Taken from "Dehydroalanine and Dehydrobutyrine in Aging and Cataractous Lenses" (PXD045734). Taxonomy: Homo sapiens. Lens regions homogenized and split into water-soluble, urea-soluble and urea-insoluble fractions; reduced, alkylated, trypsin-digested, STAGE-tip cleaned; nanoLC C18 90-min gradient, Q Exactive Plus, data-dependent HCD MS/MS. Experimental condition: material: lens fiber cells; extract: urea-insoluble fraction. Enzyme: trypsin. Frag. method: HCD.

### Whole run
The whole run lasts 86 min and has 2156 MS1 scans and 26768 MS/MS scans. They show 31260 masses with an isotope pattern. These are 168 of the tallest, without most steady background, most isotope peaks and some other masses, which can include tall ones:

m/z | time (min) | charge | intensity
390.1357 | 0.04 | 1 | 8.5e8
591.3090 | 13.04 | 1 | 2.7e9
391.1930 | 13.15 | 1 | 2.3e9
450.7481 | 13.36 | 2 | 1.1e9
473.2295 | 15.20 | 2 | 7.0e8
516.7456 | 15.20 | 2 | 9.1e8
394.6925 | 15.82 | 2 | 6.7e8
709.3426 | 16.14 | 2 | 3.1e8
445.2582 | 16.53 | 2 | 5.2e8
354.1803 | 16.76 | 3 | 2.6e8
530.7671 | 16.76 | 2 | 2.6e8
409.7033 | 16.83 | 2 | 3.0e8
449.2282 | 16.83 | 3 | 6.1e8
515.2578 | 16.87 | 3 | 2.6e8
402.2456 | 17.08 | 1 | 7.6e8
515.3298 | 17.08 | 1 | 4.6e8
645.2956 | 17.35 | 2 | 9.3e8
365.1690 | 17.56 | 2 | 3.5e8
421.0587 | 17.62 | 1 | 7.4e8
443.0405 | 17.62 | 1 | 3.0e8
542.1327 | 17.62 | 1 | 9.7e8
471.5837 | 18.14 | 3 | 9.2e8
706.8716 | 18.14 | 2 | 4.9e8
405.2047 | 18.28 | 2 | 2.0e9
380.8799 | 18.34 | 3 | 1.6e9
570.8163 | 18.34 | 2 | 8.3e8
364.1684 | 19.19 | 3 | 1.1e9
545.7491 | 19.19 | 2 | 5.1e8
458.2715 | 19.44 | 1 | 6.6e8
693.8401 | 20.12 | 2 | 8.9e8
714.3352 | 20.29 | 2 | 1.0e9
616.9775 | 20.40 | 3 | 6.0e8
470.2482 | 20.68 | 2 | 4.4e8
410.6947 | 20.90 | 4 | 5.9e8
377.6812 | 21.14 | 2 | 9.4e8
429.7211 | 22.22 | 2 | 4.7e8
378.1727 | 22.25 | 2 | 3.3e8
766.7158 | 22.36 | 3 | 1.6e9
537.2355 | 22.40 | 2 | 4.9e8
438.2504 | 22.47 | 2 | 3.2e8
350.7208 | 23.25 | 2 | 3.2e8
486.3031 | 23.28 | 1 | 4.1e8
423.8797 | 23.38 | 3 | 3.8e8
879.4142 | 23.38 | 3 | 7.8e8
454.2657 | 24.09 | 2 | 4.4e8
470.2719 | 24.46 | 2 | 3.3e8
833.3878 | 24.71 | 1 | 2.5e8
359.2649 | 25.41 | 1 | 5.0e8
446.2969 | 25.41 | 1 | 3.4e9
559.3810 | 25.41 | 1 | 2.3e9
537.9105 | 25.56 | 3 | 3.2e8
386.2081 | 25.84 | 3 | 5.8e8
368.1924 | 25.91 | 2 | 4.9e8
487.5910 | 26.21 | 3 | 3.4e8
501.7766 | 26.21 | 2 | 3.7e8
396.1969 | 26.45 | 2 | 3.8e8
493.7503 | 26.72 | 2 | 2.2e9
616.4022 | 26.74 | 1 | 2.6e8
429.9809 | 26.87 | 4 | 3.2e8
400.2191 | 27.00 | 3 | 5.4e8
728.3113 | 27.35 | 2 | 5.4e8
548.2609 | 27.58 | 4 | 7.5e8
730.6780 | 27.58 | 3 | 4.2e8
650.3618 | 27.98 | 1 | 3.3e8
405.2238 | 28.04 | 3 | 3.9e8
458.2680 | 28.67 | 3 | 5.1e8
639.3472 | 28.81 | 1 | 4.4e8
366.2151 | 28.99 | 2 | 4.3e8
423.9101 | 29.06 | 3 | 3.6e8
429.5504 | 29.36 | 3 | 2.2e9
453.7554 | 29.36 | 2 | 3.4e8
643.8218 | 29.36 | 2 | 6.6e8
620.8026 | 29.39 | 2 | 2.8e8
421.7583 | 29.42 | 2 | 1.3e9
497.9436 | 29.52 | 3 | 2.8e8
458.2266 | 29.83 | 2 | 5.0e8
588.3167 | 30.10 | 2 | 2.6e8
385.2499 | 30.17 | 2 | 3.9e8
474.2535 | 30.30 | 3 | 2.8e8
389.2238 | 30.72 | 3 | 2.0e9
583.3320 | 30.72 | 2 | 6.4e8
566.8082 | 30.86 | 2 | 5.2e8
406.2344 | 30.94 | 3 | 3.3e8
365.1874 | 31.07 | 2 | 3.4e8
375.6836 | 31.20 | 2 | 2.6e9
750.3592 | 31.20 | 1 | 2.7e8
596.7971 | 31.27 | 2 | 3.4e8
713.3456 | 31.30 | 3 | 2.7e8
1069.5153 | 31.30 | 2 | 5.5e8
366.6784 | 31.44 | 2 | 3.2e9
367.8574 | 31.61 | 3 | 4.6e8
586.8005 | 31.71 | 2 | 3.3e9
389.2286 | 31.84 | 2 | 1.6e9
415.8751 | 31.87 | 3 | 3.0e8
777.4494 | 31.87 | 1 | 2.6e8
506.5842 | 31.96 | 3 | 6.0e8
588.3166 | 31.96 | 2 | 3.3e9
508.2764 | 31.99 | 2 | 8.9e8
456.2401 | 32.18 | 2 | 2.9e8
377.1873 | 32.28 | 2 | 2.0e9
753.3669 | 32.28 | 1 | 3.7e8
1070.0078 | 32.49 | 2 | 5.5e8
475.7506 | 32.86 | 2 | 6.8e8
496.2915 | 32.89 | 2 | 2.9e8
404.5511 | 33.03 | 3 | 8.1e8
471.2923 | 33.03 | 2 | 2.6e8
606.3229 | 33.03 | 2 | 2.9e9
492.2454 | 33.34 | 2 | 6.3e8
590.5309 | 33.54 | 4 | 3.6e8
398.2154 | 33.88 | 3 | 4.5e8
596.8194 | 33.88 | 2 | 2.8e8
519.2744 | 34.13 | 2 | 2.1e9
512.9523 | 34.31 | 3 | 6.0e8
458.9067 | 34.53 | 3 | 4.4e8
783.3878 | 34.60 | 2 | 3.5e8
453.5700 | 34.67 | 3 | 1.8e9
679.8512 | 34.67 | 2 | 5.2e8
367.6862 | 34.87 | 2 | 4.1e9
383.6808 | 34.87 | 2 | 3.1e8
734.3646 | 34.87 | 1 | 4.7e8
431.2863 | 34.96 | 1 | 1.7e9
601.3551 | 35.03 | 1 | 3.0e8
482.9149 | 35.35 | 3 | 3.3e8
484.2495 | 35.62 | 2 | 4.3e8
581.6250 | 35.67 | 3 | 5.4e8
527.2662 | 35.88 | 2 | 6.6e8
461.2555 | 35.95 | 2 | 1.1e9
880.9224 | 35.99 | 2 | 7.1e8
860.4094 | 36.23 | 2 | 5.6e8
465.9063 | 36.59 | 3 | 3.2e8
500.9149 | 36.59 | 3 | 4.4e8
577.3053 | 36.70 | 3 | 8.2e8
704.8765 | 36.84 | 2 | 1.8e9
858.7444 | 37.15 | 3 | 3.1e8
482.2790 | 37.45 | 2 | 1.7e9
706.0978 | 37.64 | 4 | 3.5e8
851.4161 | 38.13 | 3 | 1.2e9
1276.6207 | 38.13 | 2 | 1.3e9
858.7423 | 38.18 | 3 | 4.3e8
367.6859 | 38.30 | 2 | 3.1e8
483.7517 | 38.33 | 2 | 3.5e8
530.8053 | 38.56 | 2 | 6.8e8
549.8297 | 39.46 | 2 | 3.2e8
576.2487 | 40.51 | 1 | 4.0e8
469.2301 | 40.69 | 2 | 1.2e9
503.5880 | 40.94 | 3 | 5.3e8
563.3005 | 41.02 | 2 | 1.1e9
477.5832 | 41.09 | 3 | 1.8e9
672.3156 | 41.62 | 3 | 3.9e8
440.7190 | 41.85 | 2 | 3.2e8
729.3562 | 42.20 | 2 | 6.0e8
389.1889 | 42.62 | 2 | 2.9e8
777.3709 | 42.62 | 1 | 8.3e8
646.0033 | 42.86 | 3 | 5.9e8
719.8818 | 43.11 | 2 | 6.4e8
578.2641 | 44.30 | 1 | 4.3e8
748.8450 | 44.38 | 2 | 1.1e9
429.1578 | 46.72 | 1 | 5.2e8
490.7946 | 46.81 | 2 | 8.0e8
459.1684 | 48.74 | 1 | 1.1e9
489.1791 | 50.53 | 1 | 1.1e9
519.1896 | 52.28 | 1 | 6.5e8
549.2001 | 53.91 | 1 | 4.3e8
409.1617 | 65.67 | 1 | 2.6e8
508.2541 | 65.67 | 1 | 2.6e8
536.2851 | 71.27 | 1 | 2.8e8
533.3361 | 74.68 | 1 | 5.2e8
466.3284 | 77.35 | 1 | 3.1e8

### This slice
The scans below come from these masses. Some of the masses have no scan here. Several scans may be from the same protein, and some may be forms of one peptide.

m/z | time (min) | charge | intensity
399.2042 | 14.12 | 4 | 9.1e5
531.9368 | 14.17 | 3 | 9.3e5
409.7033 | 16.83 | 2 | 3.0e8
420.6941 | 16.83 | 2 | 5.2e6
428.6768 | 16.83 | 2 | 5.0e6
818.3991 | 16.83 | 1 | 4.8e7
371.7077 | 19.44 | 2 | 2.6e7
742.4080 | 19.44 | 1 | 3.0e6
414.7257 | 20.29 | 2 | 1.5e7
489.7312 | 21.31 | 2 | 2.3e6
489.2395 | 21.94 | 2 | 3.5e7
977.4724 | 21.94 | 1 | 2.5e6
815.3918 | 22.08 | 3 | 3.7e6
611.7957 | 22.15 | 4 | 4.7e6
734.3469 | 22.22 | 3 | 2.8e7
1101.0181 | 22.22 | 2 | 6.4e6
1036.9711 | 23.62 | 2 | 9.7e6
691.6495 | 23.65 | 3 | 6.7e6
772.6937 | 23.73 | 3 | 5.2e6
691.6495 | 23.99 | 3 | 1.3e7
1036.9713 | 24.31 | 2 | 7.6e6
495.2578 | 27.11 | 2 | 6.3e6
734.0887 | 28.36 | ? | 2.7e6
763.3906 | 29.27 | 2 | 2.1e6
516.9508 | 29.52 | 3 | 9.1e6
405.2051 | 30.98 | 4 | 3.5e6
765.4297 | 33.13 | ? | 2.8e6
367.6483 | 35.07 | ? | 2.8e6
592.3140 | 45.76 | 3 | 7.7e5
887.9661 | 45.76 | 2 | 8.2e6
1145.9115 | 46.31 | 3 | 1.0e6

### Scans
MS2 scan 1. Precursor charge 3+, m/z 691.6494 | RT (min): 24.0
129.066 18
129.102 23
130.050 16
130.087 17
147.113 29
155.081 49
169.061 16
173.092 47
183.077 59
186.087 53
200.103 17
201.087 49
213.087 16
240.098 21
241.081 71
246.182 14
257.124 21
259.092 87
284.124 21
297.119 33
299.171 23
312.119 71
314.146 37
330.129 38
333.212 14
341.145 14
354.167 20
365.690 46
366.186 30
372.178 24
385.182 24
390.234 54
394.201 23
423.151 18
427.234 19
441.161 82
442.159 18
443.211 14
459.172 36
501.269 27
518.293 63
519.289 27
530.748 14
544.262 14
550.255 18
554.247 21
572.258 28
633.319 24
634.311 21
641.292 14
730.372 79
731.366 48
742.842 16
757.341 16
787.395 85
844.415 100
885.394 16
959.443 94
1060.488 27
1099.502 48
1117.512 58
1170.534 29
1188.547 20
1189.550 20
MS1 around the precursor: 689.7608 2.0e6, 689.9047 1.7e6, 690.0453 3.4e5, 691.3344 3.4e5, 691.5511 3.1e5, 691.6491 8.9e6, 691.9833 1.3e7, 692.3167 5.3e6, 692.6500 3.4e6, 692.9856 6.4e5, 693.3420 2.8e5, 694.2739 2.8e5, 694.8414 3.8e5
Top candidate: EAEELGQQAGTN(+0.98)GGPDQGSVK (99%)
Source protein: Gap junction alpha-8 protein (GJA8, P48165)
Labelled peaks:
internal AG	129.066
y1-H2O+	129.102
y1-NH3+	130.087
y1+	147.113
internal GP	155.081
a2+	173.092
b2-H2O+	183.077
internal GQ	186.087
internal QA	200.103
b2+	201.087
internal PD	213.087
internal EE-H2O	241.081
y2+	246.182
internal QQ	257.124
internal EE	259.092
internal LGQ	299.171
b3-H2O+	312.119
internal GQQ	314.146
b3+	330.129
y3+	333.212
internal PDQ	341.145
internal EEL-H2O	354.167
y7++	365.690
internal EEL	372.178
internal GQQA	385.182
y4+	390.234
y8++	394.201
b4-H2O+	441.161
internal AEEL	443.211
b4+	459.172
y5-NH3+	501.269
y5+	518.293
y11++	530.748
a5+	544.262
y12-H2O++	550.255
b5-H2O+	554.247
b5+	572.258
y6+	633.319
y7+	730.372
b7+	757.341
y8+	787.395
y9+	844.415
b8+	885.394
y10+	959.443
y11+	1060.488
y12-H2O+	1099.502
y12+	1117.512
y13-H2O+	1170.534
y13+	1188.547
y13+ M+1	1189.550

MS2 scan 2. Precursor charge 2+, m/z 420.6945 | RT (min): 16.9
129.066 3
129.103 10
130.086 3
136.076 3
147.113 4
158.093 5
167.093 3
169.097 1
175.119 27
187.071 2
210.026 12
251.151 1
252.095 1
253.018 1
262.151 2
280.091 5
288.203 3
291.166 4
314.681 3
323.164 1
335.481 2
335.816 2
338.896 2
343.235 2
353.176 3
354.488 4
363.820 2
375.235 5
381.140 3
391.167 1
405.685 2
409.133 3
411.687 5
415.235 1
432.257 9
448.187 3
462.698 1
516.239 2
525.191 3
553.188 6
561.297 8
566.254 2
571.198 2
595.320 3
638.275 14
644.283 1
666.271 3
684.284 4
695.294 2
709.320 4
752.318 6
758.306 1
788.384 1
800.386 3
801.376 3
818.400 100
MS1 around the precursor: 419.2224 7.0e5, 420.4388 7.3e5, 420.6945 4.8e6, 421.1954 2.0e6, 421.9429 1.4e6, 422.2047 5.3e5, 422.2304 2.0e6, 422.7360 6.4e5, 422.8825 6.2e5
Top candidate: AGEEGSIR and a sodium ion in place of a proton (+21.982 Da), position not fixed by the fragments (90%)
Source protein: Cell adhesion molecule 1 (CADM1, Q9BY67)
Labelled peaks:
b2+	129.066
y1-NH3+	158.093
y1+	175.119
a3+	252.095
b3+	280.091
y2+	288.203
y3+	375.235
a4+	381.140
b4+	409.133
precursor-H2O++	411.687
y4-NH3+	415.235
y4+	432.257
a6+	525.191
b6+	553.188
y5+	561.297
a7+	638.275
b7+	666.271
y6-NH3+	695.294
y7-NH3+	752.318

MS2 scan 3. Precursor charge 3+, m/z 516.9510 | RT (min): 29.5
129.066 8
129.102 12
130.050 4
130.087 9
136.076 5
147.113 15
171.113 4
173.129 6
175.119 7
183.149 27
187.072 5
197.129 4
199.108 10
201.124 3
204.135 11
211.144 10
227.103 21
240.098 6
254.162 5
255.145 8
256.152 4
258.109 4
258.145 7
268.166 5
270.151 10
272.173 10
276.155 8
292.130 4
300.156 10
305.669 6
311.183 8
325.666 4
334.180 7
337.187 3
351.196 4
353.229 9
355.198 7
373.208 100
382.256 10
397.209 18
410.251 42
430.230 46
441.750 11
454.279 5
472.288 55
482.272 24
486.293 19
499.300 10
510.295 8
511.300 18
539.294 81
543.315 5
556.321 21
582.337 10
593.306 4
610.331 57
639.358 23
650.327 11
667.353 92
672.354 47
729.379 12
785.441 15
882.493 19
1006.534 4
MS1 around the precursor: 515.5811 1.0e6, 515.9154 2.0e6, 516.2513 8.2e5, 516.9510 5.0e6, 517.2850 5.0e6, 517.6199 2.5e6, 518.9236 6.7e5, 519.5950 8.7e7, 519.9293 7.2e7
Top candidate: (+57.02)-RPVEQPLGEIPEK (70%)
Source protein: Gap junction alpha-8 protein (GJA8, P48165), if the peptide is right
Labelled peaks:
y1-H2O+	129.102
y1-NH3+	130.087
y1+	147.113
internal LG	171.113
internal PL-CO	183.149
internal GE	187.072
internal PV	197.129
internal PE-CO	199.108
internal PL	211.144
internal PE	227.103
internal EQ-H2O	240.098
internal EQ	258.109
y2-H2O+	258.145
internal PLG	268.166
b4++	270.151
y2+	276.155
internal LGE	300.156
b2+	311.183
b5-NH3++	325.666
b5++	334.180
y3-H2O+	355.198
y3+	373.208
a3+	382.256
internal PLGE	397.209
b3+	410.251
y8++	441.750
y4+	486.293
internal PLGEI	510.295
a4+	511.300
b4+	539.294
a5+	639.358
b5-NH3+	650.327
b5+	667.353
y6+	672.354
y7+	785.441
y8+	882.493

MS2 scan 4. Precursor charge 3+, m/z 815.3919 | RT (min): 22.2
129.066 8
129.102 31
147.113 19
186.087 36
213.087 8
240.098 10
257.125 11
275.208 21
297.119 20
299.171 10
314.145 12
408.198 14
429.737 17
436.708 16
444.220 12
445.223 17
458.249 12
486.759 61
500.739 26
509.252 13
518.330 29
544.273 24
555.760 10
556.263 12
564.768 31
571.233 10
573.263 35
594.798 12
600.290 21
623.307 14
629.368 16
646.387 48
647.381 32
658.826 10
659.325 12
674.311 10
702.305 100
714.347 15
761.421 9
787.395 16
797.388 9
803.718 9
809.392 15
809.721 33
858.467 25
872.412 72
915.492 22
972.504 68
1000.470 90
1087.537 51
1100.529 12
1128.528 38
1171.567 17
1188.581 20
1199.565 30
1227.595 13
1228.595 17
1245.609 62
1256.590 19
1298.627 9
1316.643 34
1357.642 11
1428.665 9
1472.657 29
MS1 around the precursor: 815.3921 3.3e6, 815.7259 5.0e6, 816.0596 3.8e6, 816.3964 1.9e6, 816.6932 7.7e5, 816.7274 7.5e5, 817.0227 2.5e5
Top candidate: SREAEELGQQAGTN(+0.98)GGPDQGSVKK (99%)
Source protein: Gap junction alpha-8 protein (GJA8, P48165)
Labelled peaks:
internal AG	129.066
y1-H2O+	129.102
y1+	147.113
internal GQ	186.087
internal PD	213.087
internal QQ	257.125
y2+	275.208
internal LGQ	299.171
internal GQQ	314.145
b7++	408.198
y8++	429.737
b8++	436.708
b4+	444.220
y9++	458.249
y10++	486.759
b9++	500.739
y5+	518.330
y11++	544.273
b10-H2O++	555.760
b10-H2O++ M+1	556.263
b10++	564.768
b5+	573.263
y12++	594.798
b11++	600.290
y13++	623.307
y6-NH3+	629.368
y6+	646.387
y14++	658.826
y14++ M+1	659.325
a6+	674.311
b6+	702.305
y15-NH3++	714.347
y7+	761.421
precursor-H2O+++	809.392
precursor-NH3+++	809.721
y8+	858.467
b8+	872.412
y9+	915.492
y10+	972.504
b9+	1000.470
y11+	1087.537
a10+	1100.529
b10+	1128.528
y12-NH3+	1171.567
y12+	1188.581
b11+	1199.565
y13-H2O+	1227.595
a12+	1228.595
y13+	1245.609
b12+	1256.590
y14-H2O+	1298.627
y14+	1316.643
b13+	1357.642
b14+	1472.657

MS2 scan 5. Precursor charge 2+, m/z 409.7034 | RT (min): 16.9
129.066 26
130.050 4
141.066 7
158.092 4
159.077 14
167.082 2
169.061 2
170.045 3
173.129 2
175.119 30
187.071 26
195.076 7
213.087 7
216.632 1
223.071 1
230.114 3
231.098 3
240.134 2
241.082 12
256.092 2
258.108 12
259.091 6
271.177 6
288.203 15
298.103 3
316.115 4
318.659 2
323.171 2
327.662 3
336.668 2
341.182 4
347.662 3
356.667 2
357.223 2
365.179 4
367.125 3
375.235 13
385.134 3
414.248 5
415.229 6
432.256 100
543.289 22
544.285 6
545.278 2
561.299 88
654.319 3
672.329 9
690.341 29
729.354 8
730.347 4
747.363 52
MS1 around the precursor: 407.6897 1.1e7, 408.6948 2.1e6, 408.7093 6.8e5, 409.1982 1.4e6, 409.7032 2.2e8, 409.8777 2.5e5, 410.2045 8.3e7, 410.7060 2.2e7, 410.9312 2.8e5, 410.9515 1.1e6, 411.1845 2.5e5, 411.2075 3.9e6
Against scan 2, the neutral mass is about 21.98 Da lighter. The peaks in common include scan 2's b2+, y1+, y2+, y3+, y4+ and y5+. Shifted by that mass: that scan's b3+ to 258.108.
Top candidate: AGEEGSIR (99%)
Source protein: Cell adhesion molecule 1 (CADM1, Q9BY67)
Labelled peaks:
b2+	129.066
y1-NH3+	158.092
internal GE-CO	159.077
internal GE-H2O	169.061
y1+	175.119
internal GE	187.071
y4++	216.632
a3+	230.114
internal EE-CO	231.098
internal EE-H2O	241.082
b3+	258.108
internal EE	259.091
y2-NH3+	271.177
y2+	288.203
internal GEE-H2O	298.103
internal GEE	316.115
y6-H2O++	336.668
y3-H2O+	357.223
y7-H2O++	365.179
y3+	375.235
y4-H2O+	414.248
y4-NH3+	415.229
y4+	432.256
y5-H2O+	543.289
y5+	561.299
y6-H2O+	672.329
y6+	690.341
y7-H2O+	729.354
y7+	747.363

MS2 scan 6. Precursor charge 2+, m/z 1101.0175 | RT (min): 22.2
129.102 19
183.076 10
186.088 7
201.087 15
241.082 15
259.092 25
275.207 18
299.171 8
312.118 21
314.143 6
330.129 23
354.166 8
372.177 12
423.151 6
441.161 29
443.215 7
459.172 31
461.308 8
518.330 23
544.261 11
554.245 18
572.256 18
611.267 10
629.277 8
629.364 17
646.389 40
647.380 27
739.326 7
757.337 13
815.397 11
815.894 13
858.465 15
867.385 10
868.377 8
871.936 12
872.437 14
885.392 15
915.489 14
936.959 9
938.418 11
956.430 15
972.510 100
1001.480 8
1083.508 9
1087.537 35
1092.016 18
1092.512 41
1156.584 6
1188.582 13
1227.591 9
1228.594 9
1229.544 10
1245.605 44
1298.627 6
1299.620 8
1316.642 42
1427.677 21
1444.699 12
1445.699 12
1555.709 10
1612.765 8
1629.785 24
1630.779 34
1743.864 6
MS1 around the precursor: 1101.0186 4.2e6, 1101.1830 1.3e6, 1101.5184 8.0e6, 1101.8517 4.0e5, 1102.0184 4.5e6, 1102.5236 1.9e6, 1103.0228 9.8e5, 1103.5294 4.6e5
Against scan 1, this peptide measures about 128.09 Da heavier. The peaks in common include scan 1's b2+, b3+, b4+, b5+, b7+ and b8+. Moved by the same mass: that scan's y1+ to 275.207 (y2+ here), y3+ to 461.308 (y4+ here), y4+ to 518.330 (y5+ here), y5+ to 646.389 (y6+ here), y7+ to 858.465 (y8+ here).
Top candidate: EAEELGQQAGTN(+0.98)GGPDQGSVKK (99%)
Source protein: Gap junction alpha-8 protein (GJA8, P48165)
Labelled peaks:
y1-H2O+	129.102
b2-H2O+	183.076
internal GQ	186.088
b2+	201.087
internal EE-H2O	241.082
internal EE	259.092
y2+	275.207
internal LGQ	299.171
b3-H2O+	312.118
internal GQQ	314.143
b3+	330.129
internal EEL-H2O	354.166
internal EEL	372.177
b4-H2O+	441.161
internal AEEL	443.215
b4+	459.172
y4+	461.308
y5+	518.330
a5+	544.261
b5-H2O+	554.245
b5+	572.256
b6-H2O+	611.267
b6+	629.277
y6-NH3+	629.364
y6+	646.389
b7-H2O+	739.326
b7+	757.337
y17++	815.397
y17++ M+1	815.894
y8+	858.465
b8-H2O+	867.385
y18++	871.936
y18++ M+1	872.437
b8+	885.392
y9+	915.489
b9-H2O+	938.418
b9+	956.430
y10+	972.510
y11+	1087.537
precursor-H2O++	1092.016
precursor-NH3++	1092.512
y12+	1188.582
y13-H2O+	1227.591
y13-H2O+ M+1	1228.594
y13+	1245.605
y14-H2O+	1298.627
y14-NH3+	1299.620
y14+	1316.642
y15-NH3+	1427.677
y15+	1444.699
y15+ M+1	1445.699
y17-NH3+	1612.765
y17+	1629.785
y17+ M+1	1630.779

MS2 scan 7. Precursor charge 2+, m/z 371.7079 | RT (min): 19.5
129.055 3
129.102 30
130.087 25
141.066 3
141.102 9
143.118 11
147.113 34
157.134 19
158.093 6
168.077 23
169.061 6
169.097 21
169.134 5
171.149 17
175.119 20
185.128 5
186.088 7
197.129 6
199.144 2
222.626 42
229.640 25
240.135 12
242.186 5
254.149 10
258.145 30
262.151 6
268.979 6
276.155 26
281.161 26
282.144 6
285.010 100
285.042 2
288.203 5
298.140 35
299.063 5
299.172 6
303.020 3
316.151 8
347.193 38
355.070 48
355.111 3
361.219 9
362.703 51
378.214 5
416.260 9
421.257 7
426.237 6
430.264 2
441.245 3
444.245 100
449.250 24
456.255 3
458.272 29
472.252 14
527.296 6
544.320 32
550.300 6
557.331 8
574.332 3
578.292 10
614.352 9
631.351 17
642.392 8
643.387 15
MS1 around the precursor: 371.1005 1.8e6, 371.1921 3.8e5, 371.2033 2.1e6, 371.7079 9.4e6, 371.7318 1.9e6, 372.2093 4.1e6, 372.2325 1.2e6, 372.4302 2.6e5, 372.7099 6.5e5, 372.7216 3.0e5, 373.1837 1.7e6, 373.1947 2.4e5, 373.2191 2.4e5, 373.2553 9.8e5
Top candidate: QGLPAEK (99%)
Source protein: Gap junction alpha-8 protein (GJA8, P48165)
Labelled peaks:
y1-H2O+	129.102
y1-NH3+	130.087
internal PA-CO	141.102
y1+	147.113
a2+	158.093
b2-H2O+	168.077
b2-NH3+	169.061
internal PA	169.097
b2+	186.088
y4++	222.626
y2-H2O+	258.145
y2+	276.155
b3-H2O+	281.161
b3-NH3+	282.144
internal PAE	298.140
b3+	299.172
y3+	347.193
precursor-H2O++	362.703
b4-H2O+	378.214
y4-H2O+	426.237
y4+	444.245
b5-H2O+	449.250
y5+	557.331
b6-H2O+	578.292
y6+	614.352

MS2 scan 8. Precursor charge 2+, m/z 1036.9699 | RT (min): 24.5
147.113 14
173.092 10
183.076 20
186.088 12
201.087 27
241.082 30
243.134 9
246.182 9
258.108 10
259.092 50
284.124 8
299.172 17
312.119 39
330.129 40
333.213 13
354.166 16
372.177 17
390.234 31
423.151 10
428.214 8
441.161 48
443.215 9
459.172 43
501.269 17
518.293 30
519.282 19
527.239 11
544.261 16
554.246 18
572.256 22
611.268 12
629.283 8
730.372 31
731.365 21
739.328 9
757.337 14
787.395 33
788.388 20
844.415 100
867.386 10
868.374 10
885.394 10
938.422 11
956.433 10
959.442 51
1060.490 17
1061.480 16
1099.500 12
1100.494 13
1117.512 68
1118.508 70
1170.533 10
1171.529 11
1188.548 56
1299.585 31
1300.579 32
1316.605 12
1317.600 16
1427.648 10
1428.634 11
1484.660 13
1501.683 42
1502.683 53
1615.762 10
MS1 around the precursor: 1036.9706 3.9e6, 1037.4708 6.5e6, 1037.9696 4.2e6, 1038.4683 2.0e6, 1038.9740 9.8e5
Same neutral mass as scan 1, at another charge and at about the same time. The peaks in common include that scan's y5+, y7+, y8+, y9+, y10+, y11+, y12+ and y13+.
Top candidate: EAEELGQQAGTN(+0.98)GGPDQGSVK (99%)
Source protein: Gap junction alpha-8 protein (GJA8, P48165)
Labelled peaks:
y1+	147.113
a2+	173.092
b2-H2O+	183.076
internal GQ	186.088
b2+	201.087
internal EE-H2O	241.082
internal EL	243.134
y2+	246.182
internal EE	259.092
internal LGQ	299.172
b3-H2O+	312.119
b3+	330.129
y3+	333.213
internal EEL-H2O	354.166
internal EEL	372.177
y4+	390.234
internal ELGQ	428.214
b4-H2O+	441.161
internal AEEL	443.215
b4+	459.172
y5-NH3+	501.269
y5+	518.293
a5+	544.261
b5-H2O+	554.246
b5+	572.256
b6-H2O+	611.268
b6+	629.283
y7+	730.372
b7-H2O+	739.328
b7+	757.337
y8+	787.395
y9+	844.415
b8-H2O+	867.386
b8-NH3+	868.374
b8+	885.394
b9-H2O+	938.422
b9+	956.433
y10+	959.442
y11+	1060.490
y12-H2O+	1099.500
y12-NH3+	1100.494
y12+	1117.512
y12+ M+1	1118.508
y13-H2O+	1170.533
y13-NH3+	1171.529
y13+	1188.548
y14-NH3+	1299.585
y14-NH3+ M+1	1300.579
y14+	1316.605
y14+ M+1	1317.600
y15-NH3+	1427.648
y16-NH3+	1484.660
y16+	1501.683
y16+ M+1	1502.683

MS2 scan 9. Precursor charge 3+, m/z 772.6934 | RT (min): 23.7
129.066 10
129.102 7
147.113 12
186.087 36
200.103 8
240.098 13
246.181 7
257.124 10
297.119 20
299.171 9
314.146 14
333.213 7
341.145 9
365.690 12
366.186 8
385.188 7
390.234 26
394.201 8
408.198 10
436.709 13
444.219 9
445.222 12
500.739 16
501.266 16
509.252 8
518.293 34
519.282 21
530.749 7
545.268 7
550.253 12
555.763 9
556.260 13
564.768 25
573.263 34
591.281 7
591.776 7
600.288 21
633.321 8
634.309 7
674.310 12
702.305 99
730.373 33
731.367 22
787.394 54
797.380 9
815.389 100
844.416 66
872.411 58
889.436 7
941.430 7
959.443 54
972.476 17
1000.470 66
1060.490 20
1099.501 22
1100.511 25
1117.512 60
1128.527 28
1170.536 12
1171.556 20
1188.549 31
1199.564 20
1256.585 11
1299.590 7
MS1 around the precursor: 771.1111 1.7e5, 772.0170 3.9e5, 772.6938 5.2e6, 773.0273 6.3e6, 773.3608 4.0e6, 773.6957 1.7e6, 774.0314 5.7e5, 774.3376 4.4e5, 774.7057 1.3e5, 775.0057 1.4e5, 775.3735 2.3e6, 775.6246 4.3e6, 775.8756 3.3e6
Relative to scan 4, this peptide measures about 128.10 Da lighter. The peaks in common include that scan's b9+, b9++, b10+, b10++, b11+, b11++, b12+ and y1+. Moved by the same mass, divided by the ion's charge: scan 4's y5+ to 390.234 (y4+ here), y6+ to 518.293 (y5+ here), y7+ to 633.321 (y6+ here), y8+ to 730.373 (y7+ here), y8++ to 365.690 (y7++ here).
Top candidate: SREAEELGQQAGTN(+0.98)GGPDQGSVK (99%)
Source protein: Gap junction alpha-8 protein (GJA8, P48165)
Labelled peaks:
internal AG	129.066
y1-H2O+	129.102
y1+	147.113
internal GQ	186.087
internal QA	200.103
y2+	246.181
internal QQ	257.124
internal LGQ	299.171
internal GQQ	314.146
y3+	333.213
internal PDQ	341.145
y7++	365.690
y4+	390.234
y8++	394.201
b7++	408.198
b8++	436.709
b4+	444.219
b9++	500.739
y5-NH3+	501.266
y5+	518.293
y11++	530.749
a5+	545.268
y12-H2O++	550.253
b10-H2O++	555.763
b10-NH3++	556.260
b10++	564.768
b5+	573.263
b11-H2O++	591.281
b11-NH3++	591.776
b11++	600.288
y6+	633.321
a6+	674.310
b6+	702.305
y7+	730.373
y8+	787.394
b7-H2O+	797.380
b7+	815.389
y9+	844.416
b8+	872.411
y10-H2O+	941.430
y10+	959.443
a9+	972.476
b9+	1000.470
y11+	1060.490
y12-H2O+	1099.501
y12-H2O+ M+1	1100.511
y12+	1117.512
b10+	1128.527
y13-H2O+	1170.536
y13+	1188.549
b11+	1199.564
b12+	1256.585
y14-NH3+	1299.590

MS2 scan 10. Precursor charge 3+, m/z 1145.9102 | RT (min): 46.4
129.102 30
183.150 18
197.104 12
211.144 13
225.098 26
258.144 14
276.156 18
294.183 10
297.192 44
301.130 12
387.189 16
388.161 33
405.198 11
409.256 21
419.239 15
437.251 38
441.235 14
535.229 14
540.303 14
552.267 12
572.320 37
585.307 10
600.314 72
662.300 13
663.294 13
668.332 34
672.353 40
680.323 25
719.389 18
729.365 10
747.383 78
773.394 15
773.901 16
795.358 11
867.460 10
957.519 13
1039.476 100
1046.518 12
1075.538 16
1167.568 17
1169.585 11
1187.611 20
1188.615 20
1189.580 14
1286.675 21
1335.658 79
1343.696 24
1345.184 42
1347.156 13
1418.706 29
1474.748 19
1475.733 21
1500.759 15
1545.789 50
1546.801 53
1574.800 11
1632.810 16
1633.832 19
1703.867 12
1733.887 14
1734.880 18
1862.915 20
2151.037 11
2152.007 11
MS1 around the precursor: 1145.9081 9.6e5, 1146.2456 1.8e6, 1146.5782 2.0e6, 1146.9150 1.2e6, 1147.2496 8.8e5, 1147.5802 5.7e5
Top candidate: IVSHYFPLTEVGMVETSPLPAKPFN(+0.98)QFEEK (98%)
Source protein: Gap junction alpha-8 protein (GJA8, P48165)
Labelled peaks:
y1-H2O+	129.102
internal PL-CO	183.150
internal SH-CO	197.104
internal PL	211.144
internal SH	225.098
y2-H2O+	258.144
y2+	276.156
internal PAK	297.192
internal HY	301.130
y3-H2O+	387.189
internal SHY	388.161
y3+	405.198
a4+	409.256
b4-H2O+	419.239
b4+	437.251
internal PLTE	441.235
internal SHYF	535.229
internal PLTEV	540.303
y4+	552.267
a5+	572.320
b10-H2O++	585.307
b5+	600.314
y5-NH3+	663.294
y11++	668.332
b12++	672.353
y5+	680.323
a6+	719.389
b6-H2O+	729.365
b6+	747.383
y13++	773.394
y13++ M+1	773.901
y6+	795.358
b8+	957.519
y8+	1039.476
y19++	1075.538
y9+	1167.568
b10-H2O+	1169.585
b10+	1187.611
b10+ M+1	1188.615
y21++	1189.580
b11+	1286.675
y11+	1335.658
b12+	1343.696
y24++	1345.184
y25++	1418.706
b13+	1474.748
y13+	1545.789
y13+ M+1	1546.801
y14+	1632.810
y15+	1733.887
y15+ M+1	1734.880
y16+	1862.915

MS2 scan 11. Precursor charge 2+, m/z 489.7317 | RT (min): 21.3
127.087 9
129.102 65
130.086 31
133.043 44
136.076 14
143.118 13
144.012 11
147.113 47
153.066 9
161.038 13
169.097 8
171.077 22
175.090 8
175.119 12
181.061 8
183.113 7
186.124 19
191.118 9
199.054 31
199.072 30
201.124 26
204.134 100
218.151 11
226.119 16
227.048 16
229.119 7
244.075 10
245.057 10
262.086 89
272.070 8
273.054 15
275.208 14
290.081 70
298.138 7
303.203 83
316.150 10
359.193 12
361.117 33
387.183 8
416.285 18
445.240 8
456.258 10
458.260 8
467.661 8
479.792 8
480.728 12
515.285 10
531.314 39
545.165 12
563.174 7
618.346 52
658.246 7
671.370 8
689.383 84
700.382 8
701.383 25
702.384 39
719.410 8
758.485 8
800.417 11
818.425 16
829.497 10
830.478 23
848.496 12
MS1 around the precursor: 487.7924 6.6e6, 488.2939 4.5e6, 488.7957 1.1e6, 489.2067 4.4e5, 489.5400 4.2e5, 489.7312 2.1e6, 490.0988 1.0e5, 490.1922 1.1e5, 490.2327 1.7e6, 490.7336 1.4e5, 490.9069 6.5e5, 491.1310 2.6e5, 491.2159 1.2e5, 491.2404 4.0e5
Top candidate: C(+57.02)EASN(+0.98)IVGK (99%)
Source protein: Cell adhesion molecule 1 (CADM1, Q9BY67)
Labelled peaks:
y1-H2O+	129.102
y1-NH3+	130.086
a1+	133.043
y1+	147.113
y2-H2O+	186.124
internal N(+0.98)I-CO	201.124
y2+	204.134
internal N(+0.98)I	229.119
a2+	262.086
b2-H2O+	272.070
b2+	290.081
internal SN(+0.98)I-H2O	298.138
y3+	303.203
internal SN(+0.98)I	316.150
b3+	361.117
y4+	416.285
precursor-H2O++	480.728
y5+	531.314
b5-H2O+	545.165
b5+	563.174
y6+	618.346
b6-H2O+	658.246
y7-H2O+	671.370
y7+	689.383
y8-H2O+	800.417
y8+	818.425

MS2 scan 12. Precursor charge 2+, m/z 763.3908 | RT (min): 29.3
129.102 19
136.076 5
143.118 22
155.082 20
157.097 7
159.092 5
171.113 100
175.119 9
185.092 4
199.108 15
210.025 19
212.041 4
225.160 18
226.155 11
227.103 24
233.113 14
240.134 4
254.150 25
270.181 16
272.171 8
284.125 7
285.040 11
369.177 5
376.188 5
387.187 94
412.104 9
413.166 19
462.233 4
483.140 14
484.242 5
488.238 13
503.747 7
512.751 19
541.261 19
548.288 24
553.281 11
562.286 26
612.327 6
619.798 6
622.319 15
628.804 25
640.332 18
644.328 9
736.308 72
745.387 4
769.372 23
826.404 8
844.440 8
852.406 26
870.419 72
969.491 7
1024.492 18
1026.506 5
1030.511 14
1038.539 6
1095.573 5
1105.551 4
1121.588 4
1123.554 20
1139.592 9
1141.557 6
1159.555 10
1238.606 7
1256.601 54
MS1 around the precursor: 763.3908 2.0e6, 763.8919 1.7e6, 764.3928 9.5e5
Top candidate: VAVPEGEKVETPGVD (99%)
Source protein: Gap junction alpha-8 protein (GJA8, P48165)
Labelled peaks:
a2+	143.118
b2+	171.113
y2+	233.113
internal PGV	254.150
b3+	270.181
internal PEG	284.125
y4-H2O+	369.177
y4+	387.187
internal PEGE	413.166
y5+	488.238
internal PEGEK	541.261
y12-H2O++	619.798
y12++	628.804
internal PEGEKV	640.332
y8+	844.440
y10+	1030.511
b10+	1038.539
b11-H2O+	1121.588
b11+	1139.592
y11+	1159.555
y12+	1256.601

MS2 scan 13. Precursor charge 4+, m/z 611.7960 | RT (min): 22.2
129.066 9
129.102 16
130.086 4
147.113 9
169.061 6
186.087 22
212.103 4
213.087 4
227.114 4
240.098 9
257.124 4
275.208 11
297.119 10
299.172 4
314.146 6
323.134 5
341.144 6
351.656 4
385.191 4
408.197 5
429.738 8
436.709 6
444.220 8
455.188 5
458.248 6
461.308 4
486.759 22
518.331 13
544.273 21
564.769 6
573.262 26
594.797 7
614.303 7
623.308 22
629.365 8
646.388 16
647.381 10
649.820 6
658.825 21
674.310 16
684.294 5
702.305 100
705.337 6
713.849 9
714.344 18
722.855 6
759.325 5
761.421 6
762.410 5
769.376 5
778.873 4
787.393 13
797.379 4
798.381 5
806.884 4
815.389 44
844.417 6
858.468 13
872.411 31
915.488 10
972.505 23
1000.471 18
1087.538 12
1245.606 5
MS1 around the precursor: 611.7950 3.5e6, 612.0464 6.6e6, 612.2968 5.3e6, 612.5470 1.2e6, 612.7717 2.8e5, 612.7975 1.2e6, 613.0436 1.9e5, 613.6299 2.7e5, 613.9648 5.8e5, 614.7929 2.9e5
Same neutral mass as scan 4, in a different charge state and at about the same time. Recurring here: that scan's y10+, y10++, y11+, y11++, y12++, y13+, y13++ and y14++.
Top candidate: SREAEELGQQAGTN(+0.98)GGPDQGSVKK (99%)
Source protein: Gap junction alpha-8 protein (GJA8, P48165)
Labelled peaks:
internal AG	129.066
y1-H2O+	129.102
y1-NH3+	130.086
y1+	147.113
internal GQ	186.087
internal GGP	212.103
internal PD	213.087
b2-NH3+	227.114
internal QQ	257.124
y2+	275.208
internal LGQ	299.172
internal GQQ	314.146
internal PDQ	341.144
b6++	351.656
b7++	408.197
y8++	429.738
b8++	436.709
b4+	444.220
y9++	458.248
y4+	461.308
y10++	486.759
y5+	518.331
y11++	544.273
b10++	564.769
b5+	573.262
y12++	594.797
y13-H2O++	614.303
y13++	623.308
y6-NH3+	629.365
y6+	646.388
y14-H2O++	649.820
y14++	658.825
a6+	674.310
b6-H2O+	684.294
b6+	702.305
y15-H2O++	713.849
y15-NH3++	714.344
y15++	722.855
y7+	761.421
a7+	787.393
b7-H2O+	797.379
y17-NH3++	806.884
b7+	815.389
a8+	844.417
y8+	858.468
b8+	872.411
y9+	915.488
y10+	972.505
b9+	1000.471
y11+	1087.538
y13+	1245.606

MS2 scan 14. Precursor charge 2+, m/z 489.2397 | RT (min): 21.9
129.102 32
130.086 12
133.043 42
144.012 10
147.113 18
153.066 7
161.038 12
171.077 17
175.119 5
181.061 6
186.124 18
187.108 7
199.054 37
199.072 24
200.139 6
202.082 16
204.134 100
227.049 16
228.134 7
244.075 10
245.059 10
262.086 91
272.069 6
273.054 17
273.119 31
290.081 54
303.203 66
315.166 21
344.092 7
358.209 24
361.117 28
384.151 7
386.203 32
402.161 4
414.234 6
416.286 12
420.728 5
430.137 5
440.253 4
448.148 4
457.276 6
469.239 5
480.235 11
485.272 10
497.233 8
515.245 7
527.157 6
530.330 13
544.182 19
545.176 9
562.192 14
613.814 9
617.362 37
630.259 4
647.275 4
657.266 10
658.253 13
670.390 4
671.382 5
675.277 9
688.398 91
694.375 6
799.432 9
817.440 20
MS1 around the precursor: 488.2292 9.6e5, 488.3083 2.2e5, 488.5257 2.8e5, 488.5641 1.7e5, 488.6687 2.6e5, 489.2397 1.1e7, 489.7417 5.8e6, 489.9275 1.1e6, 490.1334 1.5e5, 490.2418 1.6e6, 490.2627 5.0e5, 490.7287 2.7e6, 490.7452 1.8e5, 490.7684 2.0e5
Compared with scan 11, this peptide measures about 0.98 Da lighter. The peaks in common include that scan's b2+, b3+, y1+, y2+, y3+ and y4+. Shifted by that mass: scan 11's b5+ to 562.192, y5+ to 530.330, y6+ to 617.362, y7+ to 688.398, y8+ to 817.440.
Top candidate: C(+57.02)EASNIVGK (99%)
Source protein: Cell adhesion molecule 1 (CADM1, Q9BY67)
Labelled peaks:
y1-H2O+	129.102
y1-NH3+	130.086
a1+	133.043
y1+	147.113
y2-H2O+	186.124
y2-NH3+	187.108
internal NI-CO	200.139
internal SN	202.082
y2+	204.134
internal NI	228.134
a2+	262.086
b2-H2O+	272.069
internal ASN	273.119
b2+	290.081
y3+	303.203
internal SNI	315.166
b3+	361.117
internal ASNI	386.203
internal EASN	402.161
internal SNIV	414.234
y4+	416.286
b4-H2O+	430.137
b4+	448.148
precursor-H2O++	480.235
y5+	530.330
b5-H2O+	544.182
b5+	562.192
y6+	617.362
b6-H2O+	657.266
b6-NH3+	658.253
y7-H2O+	670.390
b6+	675.277
y7+	688.398
y8-H2O+	799.432
y8+	817.440

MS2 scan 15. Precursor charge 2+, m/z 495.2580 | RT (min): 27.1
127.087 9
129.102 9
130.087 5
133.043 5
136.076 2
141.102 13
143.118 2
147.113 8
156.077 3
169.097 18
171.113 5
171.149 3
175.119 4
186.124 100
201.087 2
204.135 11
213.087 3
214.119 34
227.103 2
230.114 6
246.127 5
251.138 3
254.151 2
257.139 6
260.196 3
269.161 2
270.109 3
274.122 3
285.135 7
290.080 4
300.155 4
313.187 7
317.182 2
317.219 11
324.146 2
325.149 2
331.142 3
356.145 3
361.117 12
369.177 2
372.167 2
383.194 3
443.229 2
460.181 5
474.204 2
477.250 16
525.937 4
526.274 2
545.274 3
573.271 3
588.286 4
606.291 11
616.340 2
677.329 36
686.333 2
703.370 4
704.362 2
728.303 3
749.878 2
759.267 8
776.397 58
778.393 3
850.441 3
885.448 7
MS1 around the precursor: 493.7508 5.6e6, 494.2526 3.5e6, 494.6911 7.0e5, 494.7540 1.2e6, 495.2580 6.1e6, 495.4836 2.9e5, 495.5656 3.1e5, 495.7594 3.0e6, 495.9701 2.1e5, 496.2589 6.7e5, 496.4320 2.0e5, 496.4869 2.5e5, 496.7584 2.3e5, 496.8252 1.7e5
Top candidate: NVVAEC(+57.02)LGK (99%)
Source protein: Cullin-associated NEDD8-dissociated protein 1 (CAND1, Q86VP6)
Labelled peaks:
y1-H2O+	129.102
y1-NH3+	130.087
Imm-C(cam)	133.043
internal VA-CO	143.118
y1+	147.113
internal VA	171.113
a2+	186.124
internal AE	201.087
y2+	204.135
b2+	214.119
internal C(+57.02)L-CO	246.127
internal C(+57.02)L	274.122
internal EC(+57.02)	290.080
internal VAE	300.155
b3+	313.187
y3+	317.219
internal C(+57.02)LG	331.142
internal AEC(+57.02)	361.117
internal AEC(+57.02)L	474.204
y4+	477.250
y5-H2O+	588.286
y5+	606.291
y6+	677.329
y7+	776.397

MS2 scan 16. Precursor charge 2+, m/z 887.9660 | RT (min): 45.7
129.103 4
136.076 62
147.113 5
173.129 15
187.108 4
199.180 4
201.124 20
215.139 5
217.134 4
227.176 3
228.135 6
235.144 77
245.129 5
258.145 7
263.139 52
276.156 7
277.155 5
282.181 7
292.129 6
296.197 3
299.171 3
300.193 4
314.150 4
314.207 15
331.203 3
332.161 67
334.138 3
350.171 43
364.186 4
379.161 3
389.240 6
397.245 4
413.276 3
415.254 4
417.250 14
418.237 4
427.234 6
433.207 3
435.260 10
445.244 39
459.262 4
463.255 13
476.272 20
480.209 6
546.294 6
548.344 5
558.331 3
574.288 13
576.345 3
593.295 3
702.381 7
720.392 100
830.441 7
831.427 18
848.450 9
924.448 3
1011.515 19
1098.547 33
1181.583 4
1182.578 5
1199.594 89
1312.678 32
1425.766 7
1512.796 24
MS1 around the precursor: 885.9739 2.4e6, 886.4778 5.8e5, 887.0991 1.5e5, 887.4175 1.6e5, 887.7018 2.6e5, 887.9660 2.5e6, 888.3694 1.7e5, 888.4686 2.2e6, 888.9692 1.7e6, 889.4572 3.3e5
Top candidate: YVSLITSYQPFSLEK (99%)
Source protein: Interferon gamma receptor 1 (IFNGR1, P15260)
Labelled peaks:
y1-H2O+	129.103
Imm-Y	136.076
y1+	147.113
internal SL-CO	173.129
internal VS	187.108
internal LI-CO	199.180
internal SL	201.124
internal IT	215.139
internal LI	227.176
a2+	235.144
b2-H2O+	245.129
y2-H2O+	258.145
b2+	263.139
y2+	276.156
internal VSL-H2O	282.181
internal YQ	292.129
internal SLI-H2O	296.197
internal VSL	300.193
internal SLI	314.207
b3-H2O+	332.161
b3+	350.171
internal SYQ	379.161
y3+	389.240
internal VSLI	413.276
internal SLIT	415.254
a4+	435.260
b4-H2O+	445.244
b4+	463.255
y4+	476.272
internal TSYQ	480.209
a5+	548.344
b5-H2O+	558.331
internal PFSLE	574.288
b5+	576.345
y6-H2O+	702.381
y6+	720.392
y7-H2O+	830.441
y7-NH3+	831.427
y7+	848.450
y8+	1011.515
y9+	1098.547
y10-H2O+	1181.583
y10-NH3+	1182.578
y10+	1199.594
y11+	1312.678
y12+	1425.766
y13+	1512.796

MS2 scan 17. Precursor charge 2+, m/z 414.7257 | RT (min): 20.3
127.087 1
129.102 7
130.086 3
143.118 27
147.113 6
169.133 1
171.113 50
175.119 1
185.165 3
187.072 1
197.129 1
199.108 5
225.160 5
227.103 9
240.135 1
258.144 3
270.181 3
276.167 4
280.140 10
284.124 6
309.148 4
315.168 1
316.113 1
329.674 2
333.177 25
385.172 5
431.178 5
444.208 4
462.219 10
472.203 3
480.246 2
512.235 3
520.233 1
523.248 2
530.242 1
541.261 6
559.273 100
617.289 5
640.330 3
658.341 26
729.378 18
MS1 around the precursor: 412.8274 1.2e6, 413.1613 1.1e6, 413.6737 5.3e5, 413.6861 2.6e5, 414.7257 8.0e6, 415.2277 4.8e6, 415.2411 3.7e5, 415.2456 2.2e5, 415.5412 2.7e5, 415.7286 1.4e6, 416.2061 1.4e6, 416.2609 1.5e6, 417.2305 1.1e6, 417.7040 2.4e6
Compared with scan 12, this peptide measures about 697.33 Da lighter. Recurring here: that scan's b2+ and b3+. Moved by the same mass, divided by the ion's charge: that scan's y8+ to 147.113 (y1+ here), y10+ to 333.177 (y3+ here), y11+ to 462.219 (y4+ here), y12+ to 559.273 (y5+ here), y12++ to 280.140 (y5++ here).
Top candidate: VAVPEGEK (99%)
Source protein: Gap junction alpha-8 protein (GJA8, P48165)
Labelled peaks:
y1-H2O+	129.102
y1-NH3+	130.086
a2+	143.118
y1+	147.113
internal VP-CO	169.133
b2+	171.113
internal EG	187.072
internal VP	197.129
internal PE-CO	199.108
internal PE	227.103
y2-H2O+	258.144
b3+	270.181
y5++	280.140
internal PEG	284.124
y3-H2O+	315.168
internal EGE	316.113
y6++	329.674
y3+	333.177
y4-H2O+	444.208
y4+	462.219
y5-H2O+	541.261
y5+	559.273
y6-H2O+	640.330
y6+	658.341
y7+	729.378

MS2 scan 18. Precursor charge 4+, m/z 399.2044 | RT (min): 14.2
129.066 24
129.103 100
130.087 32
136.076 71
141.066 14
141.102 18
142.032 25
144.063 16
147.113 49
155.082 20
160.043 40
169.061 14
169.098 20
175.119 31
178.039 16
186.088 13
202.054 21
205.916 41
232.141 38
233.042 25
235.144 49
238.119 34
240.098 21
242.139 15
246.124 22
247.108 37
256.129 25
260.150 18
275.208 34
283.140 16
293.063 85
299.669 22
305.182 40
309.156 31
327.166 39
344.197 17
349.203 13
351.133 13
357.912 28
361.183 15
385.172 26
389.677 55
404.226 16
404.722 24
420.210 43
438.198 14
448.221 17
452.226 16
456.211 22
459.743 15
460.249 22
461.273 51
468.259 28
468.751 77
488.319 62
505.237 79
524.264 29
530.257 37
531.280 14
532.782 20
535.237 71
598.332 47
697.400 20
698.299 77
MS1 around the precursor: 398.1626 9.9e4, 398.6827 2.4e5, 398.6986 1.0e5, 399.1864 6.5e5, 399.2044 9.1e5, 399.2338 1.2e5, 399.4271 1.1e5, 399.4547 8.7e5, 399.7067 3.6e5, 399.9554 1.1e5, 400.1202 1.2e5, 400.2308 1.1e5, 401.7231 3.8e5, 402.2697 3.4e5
Top candidate: APGTEGQQQVHGEKK (99%)
Source protein: Protein lifeguard 2 (FAIM2, Q9BWQ8)
Labelled peaks:
y1-H2O+	129.103
y1-NH3+	130.087
a2+	141.102
y1+	147.113
b2+	169.098
internal PGT-H2O	238.119
internal PGT	256.129
y2+	275.208
y5++	299.669
b4-H2O+	309.156
b4+	327.166
y6++	349.203
internal PGTE	385.172
y7-H2O++	404.226
y7-NH3++	404.722
b5-H2O+	438.198
internal HGEK	452.226
b5+	456.211
y4+	461.273
y8-H2O++	468.259
y8-NH3++	468.751
y9-NH3++	532.782
y5+	598.332
y6+	697.400

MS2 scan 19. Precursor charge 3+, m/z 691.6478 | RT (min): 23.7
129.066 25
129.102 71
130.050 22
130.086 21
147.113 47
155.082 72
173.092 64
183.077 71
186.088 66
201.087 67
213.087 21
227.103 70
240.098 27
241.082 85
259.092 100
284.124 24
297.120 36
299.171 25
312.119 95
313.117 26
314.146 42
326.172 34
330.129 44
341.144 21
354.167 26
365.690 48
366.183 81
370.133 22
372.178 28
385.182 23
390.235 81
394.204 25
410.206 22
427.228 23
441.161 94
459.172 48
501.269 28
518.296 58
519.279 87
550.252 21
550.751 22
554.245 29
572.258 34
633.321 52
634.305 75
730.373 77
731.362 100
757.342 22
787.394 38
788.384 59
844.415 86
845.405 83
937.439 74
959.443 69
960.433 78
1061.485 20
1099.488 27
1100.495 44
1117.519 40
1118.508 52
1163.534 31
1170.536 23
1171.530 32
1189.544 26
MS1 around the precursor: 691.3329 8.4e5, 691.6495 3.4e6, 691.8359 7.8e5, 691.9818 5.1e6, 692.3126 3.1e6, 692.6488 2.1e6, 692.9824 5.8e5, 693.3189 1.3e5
The same neutral mass as scan 8, in a different charge state. Shared peaks include scan 8's y1+, y4+, y5+, y7+, y8+, y9+, y10+ and y12+.
Top candidate: EAEELGQQAGTN(+0.98)GGPDQGSVK (95%)
Source protein: Gap junction alpha-8 protein (GJA8, P48165)
Labelled peaks:
internal AG	129.066
y1-H2O+	129.102
y1-NH3+	130.086
y1+	147.113
internal GP	155.082
a2+	173.092
b2-H2O+	183.077
internal GQ	186.088
b2+	201.087
internal PD	213.087
internal EE-H2O	241.082
internal EE	259.092
internal LGQ	299.171
b3-H2O+	312.119
internal GQQ	314.146
b3+	330.129
internal PDQ	341.144
internal EEL-H2O	354.167
y7++	365.690
internal EEL	372.178
internal GQQA	385.182
y4+	390.235
y8++	394.204
internal LGQQ	427.228
b4-H2O+	441.161
b4+	459.172
y5-NH3+	501.269
y5+	518.296
y12-H2O++	550.252
y12-NH3++	550.751
b5-H2O+	554.245
b5+	572.258
y6+	633.321
y7+	730.373
b7+	757.342
y8+	787.394
y9+	844.415
y10+	959.443
y12-NH3+	1100.495
y12+	1117.519
y13-H2O+	1170.536
y13-NH3+	1171.530

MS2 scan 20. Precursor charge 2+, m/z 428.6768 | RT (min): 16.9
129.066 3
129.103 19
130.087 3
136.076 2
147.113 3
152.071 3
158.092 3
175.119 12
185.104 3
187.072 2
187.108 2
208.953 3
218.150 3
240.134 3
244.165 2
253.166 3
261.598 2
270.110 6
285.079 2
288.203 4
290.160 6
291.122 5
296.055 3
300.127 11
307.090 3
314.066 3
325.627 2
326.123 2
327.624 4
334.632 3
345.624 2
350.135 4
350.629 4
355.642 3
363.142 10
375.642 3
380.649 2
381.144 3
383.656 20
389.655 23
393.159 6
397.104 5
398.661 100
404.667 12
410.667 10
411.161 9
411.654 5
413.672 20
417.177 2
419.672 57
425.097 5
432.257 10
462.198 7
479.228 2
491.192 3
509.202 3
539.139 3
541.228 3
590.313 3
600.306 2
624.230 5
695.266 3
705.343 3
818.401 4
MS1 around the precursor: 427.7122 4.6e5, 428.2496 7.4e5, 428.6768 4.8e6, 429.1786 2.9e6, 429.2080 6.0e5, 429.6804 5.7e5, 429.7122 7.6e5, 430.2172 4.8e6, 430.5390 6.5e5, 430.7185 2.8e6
Against scan 5, the neutral mass is about 37.95 Da heavier. Recurring here: that scan's b2+, y1+, y2+ and y4+. Shifted by that mass: scan 5's b3+ to 296.055.
Top candidate: AGEEGSIR plus a calcium ion in place of two protons (+37.947 Da), site not determined (75%)
Source protein: Cell adhesion molecule 1 (CADM1, Q9BY67), if the peptide is right
Labelled peaks:
b2+	129.066
y1-NH3+	158.092
y1+	175.119
y2+	288.203
b3+	296.055
y6-H2O++	355.642
y7++	393.159
a4+	397.104
precursor-H2O++	419.672
b4+	425.097
y4+	432.257

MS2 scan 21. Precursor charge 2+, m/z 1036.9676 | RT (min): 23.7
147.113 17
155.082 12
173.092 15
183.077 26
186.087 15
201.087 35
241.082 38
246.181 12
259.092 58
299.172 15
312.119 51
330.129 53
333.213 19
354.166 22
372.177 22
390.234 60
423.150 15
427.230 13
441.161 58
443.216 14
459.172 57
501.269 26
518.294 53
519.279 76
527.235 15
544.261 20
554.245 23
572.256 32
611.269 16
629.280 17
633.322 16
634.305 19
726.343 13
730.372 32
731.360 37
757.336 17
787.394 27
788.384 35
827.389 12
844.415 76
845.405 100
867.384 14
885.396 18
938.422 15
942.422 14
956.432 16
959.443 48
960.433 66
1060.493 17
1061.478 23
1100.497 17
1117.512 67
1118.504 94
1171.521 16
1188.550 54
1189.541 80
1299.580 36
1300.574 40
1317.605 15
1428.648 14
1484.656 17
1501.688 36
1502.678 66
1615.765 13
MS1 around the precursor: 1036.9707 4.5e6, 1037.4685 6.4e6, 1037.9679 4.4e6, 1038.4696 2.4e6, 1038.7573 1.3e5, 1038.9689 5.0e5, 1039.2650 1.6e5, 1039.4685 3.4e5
The same neutral mass as scan 19, in a different charge state and at about the same time. Shared peaks include that scan's y4+, y5+, y6+, y7+, y8+, y9+, y10+ and y12+.
Top candidate: EAEELGQQAGTN(+0.98)GGPDQGSVK (90%); else EAEELGQQAGTNGGPDQ(+0.98)GSVK (5%)
The site of the modification is ambiguous.
Source protein: Gap junction alpha-8 protein (GJA8, P48165)
Labelled peaks under the best match:
y1+	147.113
internal GP	155.082
a2+	173.092
b2-H2O+	183.077
internal GQ	186.087
b2+	201.087
internal EE-H2O	241.082
y2+	246.181
internal EE	259.092
internal LGQ	299.172
b3-H2O+	312.119
b3+	330.129
y3+	333.213
internal EEL-H2O	354.166
internal EEL	372.177
y4+	390.234
internal LGQQ	427.230
b4-H2O+	441.161
internal AEEL	443.216
b4+	459.172
y5-NH3+	501.269
y5+	518.294
a5+	544.261
b5-H2O+	554.245
b5+	572.256
b6-H2O+	611.269
b6+	629.280
y6+	633.322
y7+	730.372
b7+	757.336
y8+	787.394
y9-NH3+	827.389
y9+	844.415
b8-H2O+	867.384
b8+	885.396
b9-H2O+	938.422
y10-NH3+	942.422
b9+	956.432
y10+	959.443
y11+	1060.493
y12+	1117.512
y13-NH3+	1171.521
y13+	1188.550
y14-NH3+	1299.580
y14-NH3+ M+1	1300.574
y16-NH3+	1484.656
y16+	1501.688

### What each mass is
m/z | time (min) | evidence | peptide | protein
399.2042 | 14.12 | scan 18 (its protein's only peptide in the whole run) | APGTEGQQQVHGEKK | FAIM2 (rests on one peptide)
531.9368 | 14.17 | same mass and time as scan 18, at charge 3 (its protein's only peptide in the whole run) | APGTEGQQQVHGEKK | FAIM2 (rests on one peptide)
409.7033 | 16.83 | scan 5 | AGEEGSIR | CADM1
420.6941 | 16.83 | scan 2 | AGEEGSIR + a sodium ion in place of a proton (+21.982 Da) (site open) | CADM1
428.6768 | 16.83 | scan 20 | AGEEGSIR with a calcium ion in place of two protons (+37.947 Da); the site is not settled (uncertain) | CADM1, if the peptide is right
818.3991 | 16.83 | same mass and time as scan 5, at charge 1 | AGEEGSIR | CADM1
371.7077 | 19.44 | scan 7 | QGLPAEK | GJA8
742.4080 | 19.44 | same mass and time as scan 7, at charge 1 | QGLPAEK | GJA8
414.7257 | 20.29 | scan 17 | VAVPEGEK | GJA8
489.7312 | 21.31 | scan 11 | C(+57.02)EASN(+0.98)IVGK | CADM1
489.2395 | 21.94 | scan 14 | C(+57.02)EASNIVGK | CADM1
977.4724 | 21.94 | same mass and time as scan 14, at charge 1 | C(+57.02)EASNIVGK | CADM1
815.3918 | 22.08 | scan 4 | SREAEELGQQAGTN(+0.98)GGPDQGSVKK | GJA8
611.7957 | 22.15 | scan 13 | SREAEELGQQAGTN(+0.98)GGPDQGSVKK | GJA8
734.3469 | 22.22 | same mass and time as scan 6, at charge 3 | EAEELGQQAGTN(+0.98)GGPDQGSVKK | GJA8
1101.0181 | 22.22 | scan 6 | EAEELGQQAGTN(+0.98)GGPDQGSVKK | GJA8
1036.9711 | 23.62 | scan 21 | EAEELGQQAGTN(+0.98)GGPDQGSVK (site uncertain) | GJA8
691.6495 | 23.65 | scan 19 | EAEELGQQAGTN(+0.98)GGPDQGSVK | GJA8
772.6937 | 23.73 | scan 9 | SREAEELGQQAGTN(+0.98)GGPDQGSVK | GJA8
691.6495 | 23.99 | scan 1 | EAEELGQQAGTN(+0.98)GGPDQGSVK | GJA8
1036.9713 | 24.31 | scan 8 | EAEELGQQAGTN(+0.98)GGPDQGSVK | GJA8
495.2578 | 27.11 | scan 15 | NVVAEC(+57.02)LGK | CAND1
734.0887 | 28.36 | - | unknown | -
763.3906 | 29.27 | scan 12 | VAVPEGEKVETPGVD | GJA8
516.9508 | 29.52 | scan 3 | (+57.02)-RPVEQPLGEIPEK (uncertain) | GJA8, if the peptide is right
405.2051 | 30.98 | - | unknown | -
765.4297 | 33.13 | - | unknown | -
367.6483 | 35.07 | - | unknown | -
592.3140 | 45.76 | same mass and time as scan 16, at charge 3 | YVSLITSYQPFSLEK | IFNGR1
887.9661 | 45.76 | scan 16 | YVSLITSYQPFSLEK | IFNGR1
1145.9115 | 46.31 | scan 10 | IVSHYFPLTEVGMVETSPLPAKPFN(+0.98)QFEEK | GJA8

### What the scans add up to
- Scans 1, 4, 6, 7, 8, 9, 10, 12, 13, 17, 19 and 21: 8 peptides of Gap junction alpha-8 protein (GJA8, P48165). These scans cover residues 108-131, 274-303, 364-378 and 394-400 of its 433 residues. Scan 3 may belong here too.
- Scans 2, 5, 11 and 14: 2 peptides of Cell adhesion molecule 1 (CADM1, Q9BY67). These scans cover residues 313-321 and 363-370 of its 442 residues. Scan 20 may belong here too.